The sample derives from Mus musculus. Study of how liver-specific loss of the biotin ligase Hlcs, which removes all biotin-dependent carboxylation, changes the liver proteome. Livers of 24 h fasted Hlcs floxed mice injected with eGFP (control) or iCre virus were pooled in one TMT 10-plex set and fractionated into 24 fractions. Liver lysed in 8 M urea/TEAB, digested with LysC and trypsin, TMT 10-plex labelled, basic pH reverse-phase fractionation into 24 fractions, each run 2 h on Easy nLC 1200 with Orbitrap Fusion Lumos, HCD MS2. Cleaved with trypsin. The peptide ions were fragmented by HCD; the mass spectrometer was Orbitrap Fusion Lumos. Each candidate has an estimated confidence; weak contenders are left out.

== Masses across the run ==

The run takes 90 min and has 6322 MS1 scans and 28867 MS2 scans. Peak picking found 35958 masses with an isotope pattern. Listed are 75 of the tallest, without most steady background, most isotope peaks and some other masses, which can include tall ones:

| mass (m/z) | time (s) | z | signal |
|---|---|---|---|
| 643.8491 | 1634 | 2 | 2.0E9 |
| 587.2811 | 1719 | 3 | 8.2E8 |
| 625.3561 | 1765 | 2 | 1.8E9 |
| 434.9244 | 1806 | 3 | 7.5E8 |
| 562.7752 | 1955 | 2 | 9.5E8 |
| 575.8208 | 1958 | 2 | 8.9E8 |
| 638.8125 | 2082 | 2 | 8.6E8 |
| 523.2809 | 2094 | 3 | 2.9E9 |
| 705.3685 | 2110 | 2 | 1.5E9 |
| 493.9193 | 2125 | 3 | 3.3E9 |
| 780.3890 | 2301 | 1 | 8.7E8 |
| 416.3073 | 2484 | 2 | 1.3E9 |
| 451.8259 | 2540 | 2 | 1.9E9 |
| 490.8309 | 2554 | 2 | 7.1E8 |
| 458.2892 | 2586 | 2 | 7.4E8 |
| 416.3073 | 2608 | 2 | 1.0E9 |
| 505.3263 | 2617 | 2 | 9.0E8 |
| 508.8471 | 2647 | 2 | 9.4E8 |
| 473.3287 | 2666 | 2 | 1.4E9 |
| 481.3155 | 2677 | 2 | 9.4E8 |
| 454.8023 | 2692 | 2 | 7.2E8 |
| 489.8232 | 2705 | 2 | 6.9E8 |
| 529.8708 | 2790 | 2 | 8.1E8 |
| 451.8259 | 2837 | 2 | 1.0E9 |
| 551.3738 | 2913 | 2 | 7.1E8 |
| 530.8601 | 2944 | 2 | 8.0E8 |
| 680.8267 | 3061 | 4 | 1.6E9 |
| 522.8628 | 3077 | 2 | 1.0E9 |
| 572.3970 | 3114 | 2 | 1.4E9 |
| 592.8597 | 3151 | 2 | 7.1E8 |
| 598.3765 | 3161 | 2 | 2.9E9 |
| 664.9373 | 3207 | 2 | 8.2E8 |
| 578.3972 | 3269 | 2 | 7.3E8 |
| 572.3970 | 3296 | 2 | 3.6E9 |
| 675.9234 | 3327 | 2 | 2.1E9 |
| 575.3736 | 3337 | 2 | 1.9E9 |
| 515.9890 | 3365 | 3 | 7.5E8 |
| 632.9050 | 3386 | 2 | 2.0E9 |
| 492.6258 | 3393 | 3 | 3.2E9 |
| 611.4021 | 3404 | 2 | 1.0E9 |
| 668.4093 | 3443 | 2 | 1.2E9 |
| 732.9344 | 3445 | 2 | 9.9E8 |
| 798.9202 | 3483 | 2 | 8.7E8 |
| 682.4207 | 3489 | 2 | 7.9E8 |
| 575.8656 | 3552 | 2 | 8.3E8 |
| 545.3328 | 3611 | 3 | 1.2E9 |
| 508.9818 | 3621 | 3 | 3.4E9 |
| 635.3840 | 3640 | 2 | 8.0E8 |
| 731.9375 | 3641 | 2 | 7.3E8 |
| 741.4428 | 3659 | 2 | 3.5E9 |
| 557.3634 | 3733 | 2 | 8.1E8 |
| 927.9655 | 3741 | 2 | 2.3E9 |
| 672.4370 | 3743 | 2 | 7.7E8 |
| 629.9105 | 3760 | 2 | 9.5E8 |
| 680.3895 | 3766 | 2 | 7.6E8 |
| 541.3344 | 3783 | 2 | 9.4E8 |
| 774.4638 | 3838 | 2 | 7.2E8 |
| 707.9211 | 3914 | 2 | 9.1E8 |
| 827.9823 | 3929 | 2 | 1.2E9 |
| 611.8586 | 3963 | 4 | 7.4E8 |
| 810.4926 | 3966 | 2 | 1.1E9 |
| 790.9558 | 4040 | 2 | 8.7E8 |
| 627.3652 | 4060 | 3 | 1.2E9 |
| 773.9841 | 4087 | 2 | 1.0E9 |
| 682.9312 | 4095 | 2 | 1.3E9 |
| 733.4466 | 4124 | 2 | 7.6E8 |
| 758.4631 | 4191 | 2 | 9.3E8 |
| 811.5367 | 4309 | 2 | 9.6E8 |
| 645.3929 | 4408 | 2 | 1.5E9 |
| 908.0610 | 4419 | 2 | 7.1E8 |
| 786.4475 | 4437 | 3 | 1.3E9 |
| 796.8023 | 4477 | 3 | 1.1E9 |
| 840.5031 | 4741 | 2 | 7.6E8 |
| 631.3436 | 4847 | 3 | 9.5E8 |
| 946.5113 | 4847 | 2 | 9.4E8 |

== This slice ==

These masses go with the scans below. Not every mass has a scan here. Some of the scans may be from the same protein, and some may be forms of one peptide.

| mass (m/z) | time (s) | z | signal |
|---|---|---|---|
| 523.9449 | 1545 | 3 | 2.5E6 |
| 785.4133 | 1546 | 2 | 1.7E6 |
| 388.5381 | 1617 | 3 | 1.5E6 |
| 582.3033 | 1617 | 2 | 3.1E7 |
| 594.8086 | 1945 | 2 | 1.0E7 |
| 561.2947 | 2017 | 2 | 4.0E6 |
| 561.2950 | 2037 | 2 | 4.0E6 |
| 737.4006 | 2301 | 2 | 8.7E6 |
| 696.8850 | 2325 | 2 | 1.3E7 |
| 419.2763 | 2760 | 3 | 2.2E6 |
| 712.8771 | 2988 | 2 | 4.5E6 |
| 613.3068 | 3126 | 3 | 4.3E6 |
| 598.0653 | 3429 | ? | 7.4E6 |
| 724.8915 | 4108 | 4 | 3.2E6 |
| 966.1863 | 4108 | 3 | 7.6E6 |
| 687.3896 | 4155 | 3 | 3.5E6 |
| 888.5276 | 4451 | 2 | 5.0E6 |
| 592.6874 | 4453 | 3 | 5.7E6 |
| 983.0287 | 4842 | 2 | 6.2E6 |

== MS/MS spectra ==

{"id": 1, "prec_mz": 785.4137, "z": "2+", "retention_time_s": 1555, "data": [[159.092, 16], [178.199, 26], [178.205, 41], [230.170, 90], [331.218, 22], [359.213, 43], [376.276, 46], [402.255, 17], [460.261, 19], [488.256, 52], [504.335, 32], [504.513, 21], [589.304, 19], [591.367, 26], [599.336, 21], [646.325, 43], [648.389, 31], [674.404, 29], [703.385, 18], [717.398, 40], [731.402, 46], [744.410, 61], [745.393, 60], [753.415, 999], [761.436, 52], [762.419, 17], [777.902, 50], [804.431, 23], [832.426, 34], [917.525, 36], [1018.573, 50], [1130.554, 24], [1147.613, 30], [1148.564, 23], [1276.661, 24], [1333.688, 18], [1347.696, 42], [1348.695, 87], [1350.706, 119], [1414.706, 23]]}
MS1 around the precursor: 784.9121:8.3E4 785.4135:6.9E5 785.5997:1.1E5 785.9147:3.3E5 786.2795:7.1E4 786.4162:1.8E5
Ion assignments: 376.276 (y1); 504.335 (y2); 591.367 (y3); 359.213 (b1); 488.256 (b2); 589.304 (b3); 646.325 (b4); 745.393 (b5); 832.426 (b6); 674.404 (y4-CH4SO); 761.436 (y5-CH4SO); 917.525 (y7-CH4SO); 1018.573 (y8-CH4SO); 1147.613 (y9-CH4SO); 1130.554 (b9-CH4SO); 331.218 (a1); 460.261 (a2); 717.398 (a5); 804.431 (a6); 753.415 (precursor-CH4SO(2+)); 230.170 (whole tag)
ID: (+229.16)-EETGVSM(+15.99)SQK(+229.16)
Match confidence: firm

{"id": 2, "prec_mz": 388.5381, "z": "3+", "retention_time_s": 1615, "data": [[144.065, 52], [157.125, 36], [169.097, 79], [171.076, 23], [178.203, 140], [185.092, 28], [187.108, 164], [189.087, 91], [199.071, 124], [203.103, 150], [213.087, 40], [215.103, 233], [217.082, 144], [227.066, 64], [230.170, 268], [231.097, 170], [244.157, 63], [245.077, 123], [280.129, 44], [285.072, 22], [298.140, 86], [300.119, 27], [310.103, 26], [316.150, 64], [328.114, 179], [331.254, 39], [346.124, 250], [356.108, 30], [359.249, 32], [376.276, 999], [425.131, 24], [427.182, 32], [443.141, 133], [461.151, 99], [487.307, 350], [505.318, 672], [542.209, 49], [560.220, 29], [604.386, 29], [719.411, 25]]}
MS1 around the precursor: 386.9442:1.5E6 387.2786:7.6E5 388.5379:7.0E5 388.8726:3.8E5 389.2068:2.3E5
Ion assignments: 376.276 (y1); 505.318 (y2); 604.386 (y3); 719.411 (y4); 215.103 (b2); 316.150 (b3); 560.220 (b5); 359.249 (y1-NH3); 487.307 (y2-H2O); 244.157 (y2-H2O(2+)); 298.140 (b3-H2O); 427.182 (b4-H2O); 542.209 (b5-H2O); 187.108 (a2); 189.087 (int(DT-CO)); 199.071 (int(DT-H2O)); 203.103 (int(TE-CO)); 213.087 (int(TE-H2O)); 217.082 (int(DT)); 227.066 (int(ED-H2O)); 231.097 (int(TE)); 245.077 (int(ED)); 328.114 (int(DTE-H2O)); 346.124 (int(DTE)); 461.151 (int(DTED)); 230.170 (whole tag)
ID: VDTEDVEK(+229.16)
Match confidence: firm

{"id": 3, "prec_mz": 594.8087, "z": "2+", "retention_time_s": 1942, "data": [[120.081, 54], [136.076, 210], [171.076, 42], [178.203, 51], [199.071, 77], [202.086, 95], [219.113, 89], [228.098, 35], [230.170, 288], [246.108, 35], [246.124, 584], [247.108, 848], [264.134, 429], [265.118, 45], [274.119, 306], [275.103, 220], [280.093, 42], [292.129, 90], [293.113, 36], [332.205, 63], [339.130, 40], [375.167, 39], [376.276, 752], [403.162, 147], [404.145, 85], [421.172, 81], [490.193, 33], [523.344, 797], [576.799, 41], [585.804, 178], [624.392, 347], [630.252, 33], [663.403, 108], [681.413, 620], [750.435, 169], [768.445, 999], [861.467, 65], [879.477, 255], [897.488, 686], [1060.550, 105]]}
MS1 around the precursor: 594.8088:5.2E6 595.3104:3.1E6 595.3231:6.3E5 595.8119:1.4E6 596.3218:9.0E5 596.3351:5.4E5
Ion assignments: 376.276 (y1); 523.344 (y2); 624.392 (y3); 681.413 (y4); 768.445 (y5); 897.488 (y6); 1060.550 (y7); 292.129 (b2); 421.172 (b3); 663.403 (y4-H2O); 332.205 (y4-H2O(2+)); 750.435 (y5-H2O); 879.477 (y6-H2O); 274.119 (b2-H2O); 275.103 (b2-NH3); 403.162 (b3-H2O); 404.145 (b3-NH3); 490.193 (b4-H2O); 264.134 (a2); 585.804 (precursor-H2O(2+)); 228.098 (int(SGT-H2O)); 246.108 (int(SGT)); 265.118 (int(YE-CO)); 293.113 (int(YE)); 120.081 (Imm-F); 136.076 (Imm-Y); 230.170 (whole tag)
ID: QYESGTFK(+229.16)
Match confidence: firm

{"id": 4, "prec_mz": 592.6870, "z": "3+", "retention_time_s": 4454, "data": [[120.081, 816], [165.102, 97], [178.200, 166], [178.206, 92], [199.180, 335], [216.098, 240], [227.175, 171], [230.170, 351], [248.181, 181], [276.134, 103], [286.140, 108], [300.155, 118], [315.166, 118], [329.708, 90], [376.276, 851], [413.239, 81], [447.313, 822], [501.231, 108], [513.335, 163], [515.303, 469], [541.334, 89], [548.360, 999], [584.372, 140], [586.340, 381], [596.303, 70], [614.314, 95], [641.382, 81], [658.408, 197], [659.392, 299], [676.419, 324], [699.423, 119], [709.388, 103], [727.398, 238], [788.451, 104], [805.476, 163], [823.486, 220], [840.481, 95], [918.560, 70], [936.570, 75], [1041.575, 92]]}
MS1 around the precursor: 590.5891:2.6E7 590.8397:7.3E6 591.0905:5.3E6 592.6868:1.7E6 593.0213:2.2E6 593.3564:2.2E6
Ion assignments: 376.276 (y1); 447.313 (y2); 548.360 (y3); 676.419 (y4); 823.486 (y5); 936.570 (y6); 227.175 (b2); 541.334 (b5); 727.398 (b7); 840.481 (b8); 658.408 (y4-H2O); 659.392 (y4-NH3); 329.708 (y4-H2O(2+)); 805.476 (y5-H2O); 918.560 (y6-H2O); 709.388 (b7-H2O); 199.180 (a2); 513.335 (a5); 216.098 (int(SQ)); 276.134 (int(FQ)); 286.140 (int(VAD)); 300.155 (int(ADI)); 315.166 (int(SQV)); 413.239 (int(ADIL)); 120.081 (Imm-F); 230.170 (whole tag)
ID: LLSQVADILFQTAK(+229.16)
Match confidence: firm

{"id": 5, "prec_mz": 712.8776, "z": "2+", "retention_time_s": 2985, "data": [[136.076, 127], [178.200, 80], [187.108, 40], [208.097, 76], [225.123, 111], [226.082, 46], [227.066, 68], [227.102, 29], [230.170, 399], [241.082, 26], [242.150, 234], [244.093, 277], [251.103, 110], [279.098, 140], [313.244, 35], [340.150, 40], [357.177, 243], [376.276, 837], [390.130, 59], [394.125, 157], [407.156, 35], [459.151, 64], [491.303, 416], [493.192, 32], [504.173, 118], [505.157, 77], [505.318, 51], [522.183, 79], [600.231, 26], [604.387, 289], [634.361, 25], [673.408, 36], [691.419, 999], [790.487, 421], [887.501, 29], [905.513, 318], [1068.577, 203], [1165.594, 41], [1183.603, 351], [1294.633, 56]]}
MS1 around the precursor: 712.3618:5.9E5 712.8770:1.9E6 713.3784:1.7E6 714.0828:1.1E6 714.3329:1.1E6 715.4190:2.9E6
Ion assignments: 376.276 (y1); 491.303 (y2); 604.387 (y3); 691.419 (y4); 790.487 (y5); 905.513 (y6); 1068.577 (y7); 1183.603 (y8); 242.150 (b2); 357.177 (b3); 673.408 (y4-H2O); 887.501 (y6-H2O); 1165.594 (y8-H2O); 1294.633 (y9-NH3); 225.123 (b2-NH3); 340.150 (b3-NH3); 187.108 (int(VS)); 244.093 (int(QD)); 251.103 (int(DY-CO)); 279.098 (int(DY)); 394.125 (int(DYD)); 407.156 (int(QDY)); 493.192 (int(DYDV)); 522.183 (int(QDYD)); 136.076 (Imm-Y); 230.170 (whole tag)
ID: IQDYDVSLDK(+229.16)
Match confidence: firm

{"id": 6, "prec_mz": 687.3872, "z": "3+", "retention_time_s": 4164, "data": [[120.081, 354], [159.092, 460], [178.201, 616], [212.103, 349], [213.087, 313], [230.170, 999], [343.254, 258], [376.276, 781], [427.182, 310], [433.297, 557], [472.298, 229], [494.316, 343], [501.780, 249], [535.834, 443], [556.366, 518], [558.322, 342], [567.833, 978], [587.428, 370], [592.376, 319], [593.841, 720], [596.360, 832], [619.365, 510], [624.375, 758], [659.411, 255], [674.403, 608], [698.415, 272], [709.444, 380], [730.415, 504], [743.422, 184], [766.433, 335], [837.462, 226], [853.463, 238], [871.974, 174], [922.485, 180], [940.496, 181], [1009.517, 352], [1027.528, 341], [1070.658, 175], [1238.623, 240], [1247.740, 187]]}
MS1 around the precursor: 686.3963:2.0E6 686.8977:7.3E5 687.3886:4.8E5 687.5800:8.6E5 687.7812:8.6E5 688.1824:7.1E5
Ion assignments: 376.276 (y1); 433.297 (y2); 596.360 (y3); 709.444 (y4); 472.298 (b2); 619.365 (b3); 766.433 (b4); 853.463 (b5); 940.496 (b6); 1027.528 (b7); 1238.623 (b9); 922.485 (b6-H2O); 1009.517 (b7-H2O); 120.081 (Imm-F); 230.170 (whole tag)
ID: (+229.16)-ELFFSSSPNIIYGK(+229.16)
Match confidence: firm

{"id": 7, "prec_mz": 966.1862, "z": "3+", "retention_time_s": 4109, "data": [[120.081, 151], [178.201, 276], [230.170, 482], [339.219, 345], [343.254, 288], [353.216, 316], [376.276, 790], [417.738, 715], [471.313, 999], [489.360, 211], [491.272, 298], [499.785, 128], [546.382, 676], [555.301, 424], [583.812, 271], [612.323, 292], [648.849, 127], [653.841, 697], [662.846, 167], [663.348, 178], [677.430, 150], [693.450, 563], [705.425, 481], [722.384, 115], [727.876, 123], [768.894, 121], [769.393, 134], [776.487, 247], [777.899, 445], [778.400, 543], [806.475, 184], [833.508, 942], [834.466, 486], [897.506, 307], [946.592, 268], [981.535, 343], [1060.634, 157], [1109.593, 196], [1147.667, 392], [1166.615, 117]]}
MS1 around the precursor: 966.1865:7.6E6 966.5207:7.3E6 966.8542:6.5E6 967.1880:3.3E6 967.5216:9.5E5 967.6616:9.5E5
Ion assignments: 376.276 (y1); 489.360 (y2); 546.382 (y3); 693.450 (y4); 897.506 (y6); 343.254 (b1); 471.313 (b2); 705.425 (b4); 353.216 (b4(2+)); 834.466 (b5); 417.738 (b5(2+)); 981.535 (b6); 491.272 (b6(2+)); 1109.593 (b7); 555.301 (b7(2+)); 1166.615 (b8); 583.812 (b8(2+)); 612.323 (b9(2+)); 662.846 (b10(2+)); 776.487 (y5-CH4SO); 833.508 (y6-CH4SO); 946.592 (y7-CH4SO); 1060.634 (y8-CH4SO); 1147.667 (y9-CH4SO); 653.841 (b10-H2O(2+)); 777.899 (b12-H2O(2+)); 677.430 (a4); 806.475 (a5); 120.081 (Imm-F); 230.170 (whole tag); 663.348 (b10(2+) 13C); 778.400 (b12-H2O(2+) 13C)
ID: (+229.16)-LQPHEFQGGTFTISNLGM(+15.99)FGIK(+229.16)
Match confidence: firm

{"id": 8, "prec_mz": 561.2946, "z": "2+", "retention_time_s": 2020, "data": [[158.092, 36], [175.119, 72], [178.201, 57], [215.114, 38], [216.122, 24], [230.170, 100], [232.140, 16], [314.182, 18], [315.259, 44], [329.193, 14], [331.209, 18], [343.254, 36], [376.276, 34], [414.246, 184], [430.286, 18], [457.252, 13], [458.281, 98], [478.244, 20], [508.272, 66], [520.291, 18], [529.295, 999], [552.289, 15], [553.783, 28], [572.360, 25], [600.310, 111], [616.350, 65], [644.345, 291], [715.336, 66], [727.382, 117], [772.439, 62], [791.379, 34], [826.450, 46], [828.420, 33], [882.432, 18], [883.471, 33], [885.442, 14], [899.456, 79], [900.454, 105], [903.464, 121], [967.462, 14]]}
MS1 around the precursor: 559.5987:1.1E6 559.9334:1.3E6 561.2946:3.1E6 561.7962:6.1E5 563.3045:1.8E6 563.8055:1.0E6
Ion assignments: 175.119 (y1); 232.140 (y2); 331.209 (y3); 478.244 (y4); 343.254 (b1); 458.281 (b2); 644.345 (b4); 791.379 (b5); 158.092 (y1-NH3); 215.114 (y2-NH3); 314.182 (y3-NH3); 414.246 (y4-CH4SO); 600.310 (y6-CH4SO); 715.336 (y7-CH4SO); 727.382 (b5-CH4SO); 826.450 (b6-CH4SO); 883.471 (b7-CH4SO); 315.259 (a1); 430.286 (a2); 616.350 (a4); 529.295 (precursor-CH4SO(2+)); 552.289 (precursor-H2O(2+)); 230.170 (whole tag)
ID: (+229.16)-IDADM(+15.99)VGR
Match confidence: firm

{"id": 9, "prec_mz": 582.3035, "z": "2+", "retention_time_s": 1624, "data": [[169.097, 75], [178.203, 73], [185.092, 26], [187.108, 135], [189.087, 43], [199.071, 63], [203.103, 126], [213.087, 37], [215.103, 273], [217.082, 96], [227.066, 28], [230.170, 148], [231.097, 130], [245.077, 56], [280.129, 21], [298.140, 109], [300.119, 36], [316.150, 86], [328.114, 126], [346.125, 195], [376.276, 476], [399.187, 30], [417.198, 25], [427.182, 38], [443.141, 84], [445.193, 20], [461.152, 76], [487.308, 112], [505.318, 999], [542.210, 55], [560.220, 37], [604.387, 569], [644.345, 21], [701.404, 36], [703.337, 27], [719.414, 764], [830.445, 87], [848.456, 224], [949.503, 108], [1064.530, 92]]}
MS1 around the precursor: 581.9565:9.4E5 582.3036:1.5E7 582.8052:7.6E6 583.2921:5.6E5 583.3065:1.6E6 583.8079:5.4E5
The same neutral mass as scan 2, in a different charge state and at about the same time. The peaks in common include scan 2's b2, b3, b5, y1, y2, y3 and y4.
Ion assignments: 376.276 (y1); 505.318 (y2); 604.387 (y3); 719.414 (y4); 848.456 (y5); 949.503 (y6); 1064.530 (y7); 215.103 (b2); 316.150 (b3); 445.193 (b4); 560.220 (b5); 487.308 (y2-H2O); 701.404 (y4-H2O); 830.445 (y5-H2O); 298.140 (b3-H2O); 427.182 (b4-H2O); 542.210 (b5-H2O); 187.108 (a2); 417.198 (a4); 189.087 (int(DT-CO)); 199.071 (int(DT-H2O)); 203.103 (int(TE-CO)); 213.087 (int(TE-H2O)); 217.082 (int(DT)); 227.066 (int(ED-H2O)); 231.097 (int(TE)); 245.077 (int(ED)); 328.114 (int(DTE-H2O)); 346.125 (int(DTE)); 461.152 (int(DTED)); 230.170 (whole tag)
ID: VDTEDVEK(+229.16)
Match confidence: firm

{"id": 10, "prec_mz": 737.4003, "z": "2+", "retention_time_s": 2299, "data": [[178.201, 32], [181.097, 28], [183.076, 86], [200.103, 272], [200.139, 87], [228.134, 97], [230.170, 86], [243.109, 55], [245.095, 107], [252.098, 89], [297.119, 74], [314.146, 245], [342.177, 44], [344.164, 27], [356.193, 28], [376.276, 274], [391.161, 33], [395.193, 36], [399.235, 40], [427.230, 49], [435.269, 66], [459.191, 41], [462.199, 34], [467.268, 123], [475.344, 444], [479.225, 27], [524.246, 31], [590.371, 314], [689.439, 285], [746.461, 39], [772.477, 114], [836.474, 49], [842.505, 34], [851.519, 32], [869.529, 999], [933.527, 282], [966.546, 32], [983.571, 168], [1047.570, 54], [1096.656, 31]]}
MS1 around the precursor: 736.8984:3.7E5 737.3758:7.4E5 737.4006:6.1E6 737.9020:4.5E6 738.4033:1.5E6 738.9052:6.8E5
Ion assignments: 376.276 (y1); 475.344 (y2); 590.371 (y3); 689.439 (y4); 836.474 (y5); 933.527 (y6); 467.268 (y6(2+)); 1047.570 (y7); 200.103 (b2); 314.146 (b3); 427.230 (b4); 772.477 (y5-CH4SO); 869.529 (y6-CH4SO); 435.269 (y6-CH4SO(2+)); 983.571 (y7-CH4SO); 1096.656 (y8-CH4SO); 183.076 (b2-NH3); 297.119 (b3-NH3); 524.246 (b5-NH3); 399.235 (a4); 200.139 (int(NL-CO)); 228.134 (int(NL)); 243.109 (int(QN)); 245.095 (int(PM(+15.99))); 342.177 (int(NLN)); 344.164 (int(PM(+15.99)V)); 356.193 (int(QNL)); 459.191 (int(PM(+15.99)VD)); 230.170 (whole tag)
ID: AQNLNPM(+15.99)VDVK(+229.16)
Match confidence: firm

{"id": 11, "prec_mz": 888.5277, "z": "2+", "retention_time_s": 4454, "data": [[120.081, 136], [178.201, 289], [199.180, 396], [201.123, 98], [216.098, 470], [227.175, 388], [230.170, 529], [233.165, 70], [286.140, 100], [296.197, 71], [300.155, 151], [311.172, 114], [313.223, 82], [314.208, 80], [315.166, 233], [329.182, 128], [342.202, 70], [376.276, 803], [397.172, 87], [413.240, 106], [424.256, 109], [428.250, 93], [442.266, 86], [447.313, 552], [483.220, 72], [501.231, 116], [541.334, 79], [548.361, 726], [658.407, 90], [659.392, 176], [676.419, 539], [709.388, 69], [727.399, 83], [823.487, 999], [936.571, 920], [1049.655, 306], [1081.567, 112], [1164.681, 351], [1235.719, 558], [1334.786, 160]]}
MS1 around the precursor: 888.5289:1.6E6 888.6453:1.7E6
Same neutral mass as scan 4, in a different charge state and at about the same time. Recurring here: that scan's b5, b7, y1, y2, y3, y4, y5 and y6.
Ion assignments: 376.276 (y1); 447.313 (y2); 548.361 (y3); 676.419 (y4); 823.487 (y5); 936.571 (y6); 1049.655 (y7); 1164.681 (y8); 1235.719 (y9); 1334.786 (y10); 227.175 (b2); 314.208 (b3); 442.266 (b4); 541.334 (b5); 727.399 (b7); 658.407 (y4-H2O); 659.392 (y4-NH3); 296.197 (b3-H2O); 424.256 (b4-H2O); 709.388 (b7-H2O); 199.180 (a2); 201.123 (int(LS)); 216.098 (int(SQ)); 286.140 (int(VAD)); 300.155 (int(ADI)); 311.172 (int(LSQ-H2O)); 315.166 (int(SQV)); 329.182 (int(LSQ)); 342.202 (int(DIL)); 413.240 (int(ADIL)); 428.250 (int(LSQV)); 120.081 (Imm-F); 230.170 (whole tag)
ID: LLSQVADILFQTAK(+229.16)
Match confidence: firm

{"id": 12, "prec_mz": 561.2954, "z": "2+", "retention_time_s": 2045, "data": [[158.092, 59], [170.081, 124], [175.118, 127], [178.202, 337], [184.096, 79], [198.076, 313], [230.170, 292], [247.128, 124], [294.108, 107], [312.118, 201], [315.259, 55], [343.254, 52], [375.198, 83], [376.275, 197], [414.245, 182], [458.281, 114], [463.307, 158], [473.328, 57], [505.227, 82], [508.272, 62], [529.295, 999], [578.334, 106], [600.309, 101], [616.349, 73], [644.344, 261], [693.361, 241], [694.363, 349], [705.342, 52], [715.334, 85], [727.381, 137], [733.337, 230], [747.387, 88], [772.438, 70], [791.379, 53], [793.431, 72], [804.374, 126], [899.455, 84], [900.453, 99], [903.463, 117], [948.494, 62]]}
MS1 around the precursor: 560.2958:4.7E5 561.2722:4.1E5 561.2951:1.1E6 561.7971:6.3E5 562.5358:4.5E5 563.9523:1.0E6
Same precursor as scan 8 and at about the same time. The peaks in common include scan 8's b1, b2, b4, b5 and y1.
Ion assignments: 175.118 (y1); 343.254 (b1); 458.281 (b2); 644.344 (b4); 791.379 (b5); 158.092 (y1-NH3); 414.245 (y4-CH4SO); 600.309 (y6-CH4SO); 715.334 (y7-CH4SO); 727.381 (b5-CH4SO); 315.259 (a1); 616.349 (a4); 529.295 (precursor-CH4SO(2+)); 230.170 (whole tag)
ID: (+229.16)-IDADM(+15.99)VGR
Match confidence: good

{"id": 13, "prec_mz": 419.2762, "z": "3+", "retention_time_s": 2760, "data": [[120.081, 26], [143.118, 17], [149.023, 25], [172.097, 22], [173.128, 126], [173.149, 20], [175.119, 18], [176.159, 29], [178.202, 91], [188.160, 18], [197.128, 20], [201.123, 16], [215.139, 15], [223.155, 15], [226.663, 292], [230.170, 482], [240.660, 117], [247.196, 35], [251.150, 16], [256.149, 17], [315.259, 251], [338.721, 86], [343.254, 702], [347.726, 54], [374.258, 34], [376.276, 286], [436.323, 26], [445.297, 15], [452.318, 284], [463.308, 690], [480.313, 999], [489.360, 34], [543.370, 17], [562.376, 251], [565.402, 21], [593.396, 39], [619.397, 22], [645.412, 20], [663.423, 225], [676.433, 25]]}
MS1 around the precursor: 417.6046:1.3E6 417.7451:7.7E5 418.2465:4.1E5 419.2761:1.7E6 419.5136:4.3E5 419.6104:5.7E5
Ion assignments: 376.276 (y1); 463.308 (y2); 562.376 (y3); 663.423 (y4); 343.254 (b1); 480.313 (b2); 240.660 (b2(2+)); 593.396 (b3); 347.726 (b4(2+)); 445.297 (y2-H2O); 223.155 (y2-H2O(2+)); 645.412 (y4-H2O); 676.433 (b4-H2O); 338.721 (b4-H2O(2+)); 315.259 (a1); 452.318 (a2); 565.402 (a3); 173.128 (int(TV-CO)); 197.128 (int(IT-H2O)); 201.123 (int(TV)); 215.139 (int(IT)); 251.150 (int(HI)); 230.170 (whole tag)
ID: (+229.16)-LHITVSK(+229.16)
Match confidence: firm

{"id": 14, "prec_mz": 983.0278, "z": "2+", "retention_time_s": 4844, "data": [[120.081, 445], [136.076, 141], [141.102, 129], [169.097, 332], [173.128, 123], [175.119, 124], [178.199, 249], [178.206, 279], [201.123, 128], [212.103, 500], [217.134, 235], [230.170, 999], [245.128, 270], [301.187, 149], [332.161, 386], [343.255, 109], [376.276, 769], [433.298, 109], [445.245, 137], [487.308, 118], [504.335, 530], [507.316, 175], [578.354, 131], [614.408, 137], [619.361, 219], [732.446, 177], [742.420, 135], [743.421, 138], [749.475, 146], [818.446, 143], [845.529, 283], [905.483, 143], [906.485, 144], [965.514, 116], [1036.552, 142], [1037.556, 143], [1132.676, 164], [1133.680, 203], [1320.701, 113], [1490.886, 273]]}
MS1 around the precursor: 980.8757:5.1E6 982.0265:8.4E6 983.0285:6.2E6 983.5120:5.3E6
Ion assignments: no assignments
ID: unknown

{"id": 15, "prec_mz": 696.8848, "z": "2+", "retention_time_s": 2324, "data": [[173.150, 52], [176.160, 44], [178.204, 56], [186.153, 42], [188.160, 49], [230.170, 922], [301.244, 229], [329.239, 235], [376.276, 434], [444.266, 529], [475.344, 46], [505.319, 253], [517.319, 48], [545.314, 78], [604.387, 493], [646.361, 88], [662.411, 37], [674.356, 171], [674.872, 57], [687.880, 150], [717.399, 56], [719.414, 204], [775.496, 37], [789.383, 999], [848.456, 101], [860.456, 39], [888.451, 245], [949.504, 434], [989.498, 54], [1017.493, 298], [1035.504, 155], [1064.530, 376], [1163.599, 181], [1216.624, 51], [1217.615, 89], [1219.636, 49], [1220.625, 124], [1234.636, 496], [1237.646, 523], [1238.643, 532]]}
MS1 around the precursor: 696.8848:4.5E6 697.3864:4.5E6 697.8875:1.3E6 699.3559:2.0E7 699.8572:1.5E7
Compared with scan 2, this peptide measures about 229.16 Da heavier. Shared peaks include that scan's y1, y2, y3 and y4. Shifted by that mass: scan 2's b2 to 444.266, b3 to 545.314, b5 to 789.383.
Ion assignments: 376.276 (y1); 505.319 (y2); 604.387 (y3); 719.414 (y4); 848.456 (y5); 949.504 (y6); 1064.530 (y7); 329.239 (b1); 444.266 (b2); 545.314 (b3); 674.356 (b4); 789.383 (b5); 888.451 (b6); 1017.493 (b7); 301.244 (a1); 517.319 (a3); 646.361 (a4); 860.456 (a6); 989.498 (a7); 687.880 (precursor-H2O(2+)); 230.170 (whole tag)
ID: (+229.16)-VDTEDVEK(+229.16)
Match confidence: firm

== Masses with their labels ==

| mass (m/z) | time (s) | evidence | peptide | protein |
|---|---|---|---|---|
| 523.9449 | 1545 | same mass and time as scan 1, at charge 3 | (+229.16)-EETGVSM(+15.99)SQK(+229.16) | Timm21 |
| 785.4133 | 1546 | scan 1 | (+229.16)-EETGVSM(+15.99)SQK(+229.16) | Timm21 |
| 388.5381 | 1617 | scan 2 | VDTEDVEK(+229.16) | Sae1 |
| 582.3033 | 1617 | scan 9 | VDTEDVEK(+229.16) | Sae1 |
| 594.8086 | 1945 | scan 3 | QYESGTFK(+229.16) | Umps |
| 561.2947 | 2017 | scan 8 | (+229.16)-IDADM(+15.99)VGR | Umps |
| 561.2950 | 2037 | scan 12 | (+229.16)-IDADM(+15.99)VGR | Umps |
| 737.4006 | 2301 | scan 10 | AQNLNPM(+15.99)VDVK(+229.16) | Sae1 |
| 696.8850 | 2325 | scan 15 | (+229.16)-VDTEDVEK(+229.16) | Sae1 |
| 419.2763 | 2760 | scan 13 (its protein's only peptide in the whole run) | (+229.16)-LHITVSK(+229.16) | Rragc (rests on one peptide) |
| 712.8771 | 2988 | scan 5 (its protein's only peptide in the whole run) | IQDYDVSLDK(+229.16) | Usp7 (rests on one peptide) |
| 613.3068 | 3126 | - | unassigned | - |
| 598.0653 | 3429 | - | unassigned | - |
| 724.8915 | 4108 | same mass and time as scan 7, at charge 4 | (+229.16)-LQPHEFQGGTFTISNLGM(+15.99)FGIK(+229.16) | Dlat |
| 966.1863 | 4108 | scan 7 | (+229.16)-LQPHEFQGGTFTISNLGM(+15.99)FGIK(+229.16) | Dlat |
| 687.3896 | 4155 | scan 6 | (+229.16)-ELFFSSSPNIIYGK(+229.16) | Timm21 |
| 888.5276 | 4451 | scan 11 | LLSQVADILFQTAK(+229.16) | Umps |
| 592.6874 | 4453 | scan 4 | LLSQVADILFQTAK(+229.16) | Umps |
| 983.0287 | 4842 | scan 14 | unassigned | - |

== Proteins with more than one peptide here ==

- Scans 1 and 6: 2 peptides of Mitochondrial import inner membrane translocase subunit Tim21 (Timm21, Q8CCM6). These scans cover residues 89-98 and 129-142 of its 244 residues.
- Scans 2, 9, 10 and 15: 2 peptides of SUMO-activating enzyme subunit 1 (Sae1, Q9R1T2). These scans cover residues 103-121 of its 350 residues.
- Scans 3, 4, 8, 11 and 12: 3 peptides of Uridine 5'-monophosphate synthase (Umps, P13439). These scans cover residues 49-62, 189-196 and 325-332 of its 481 residues.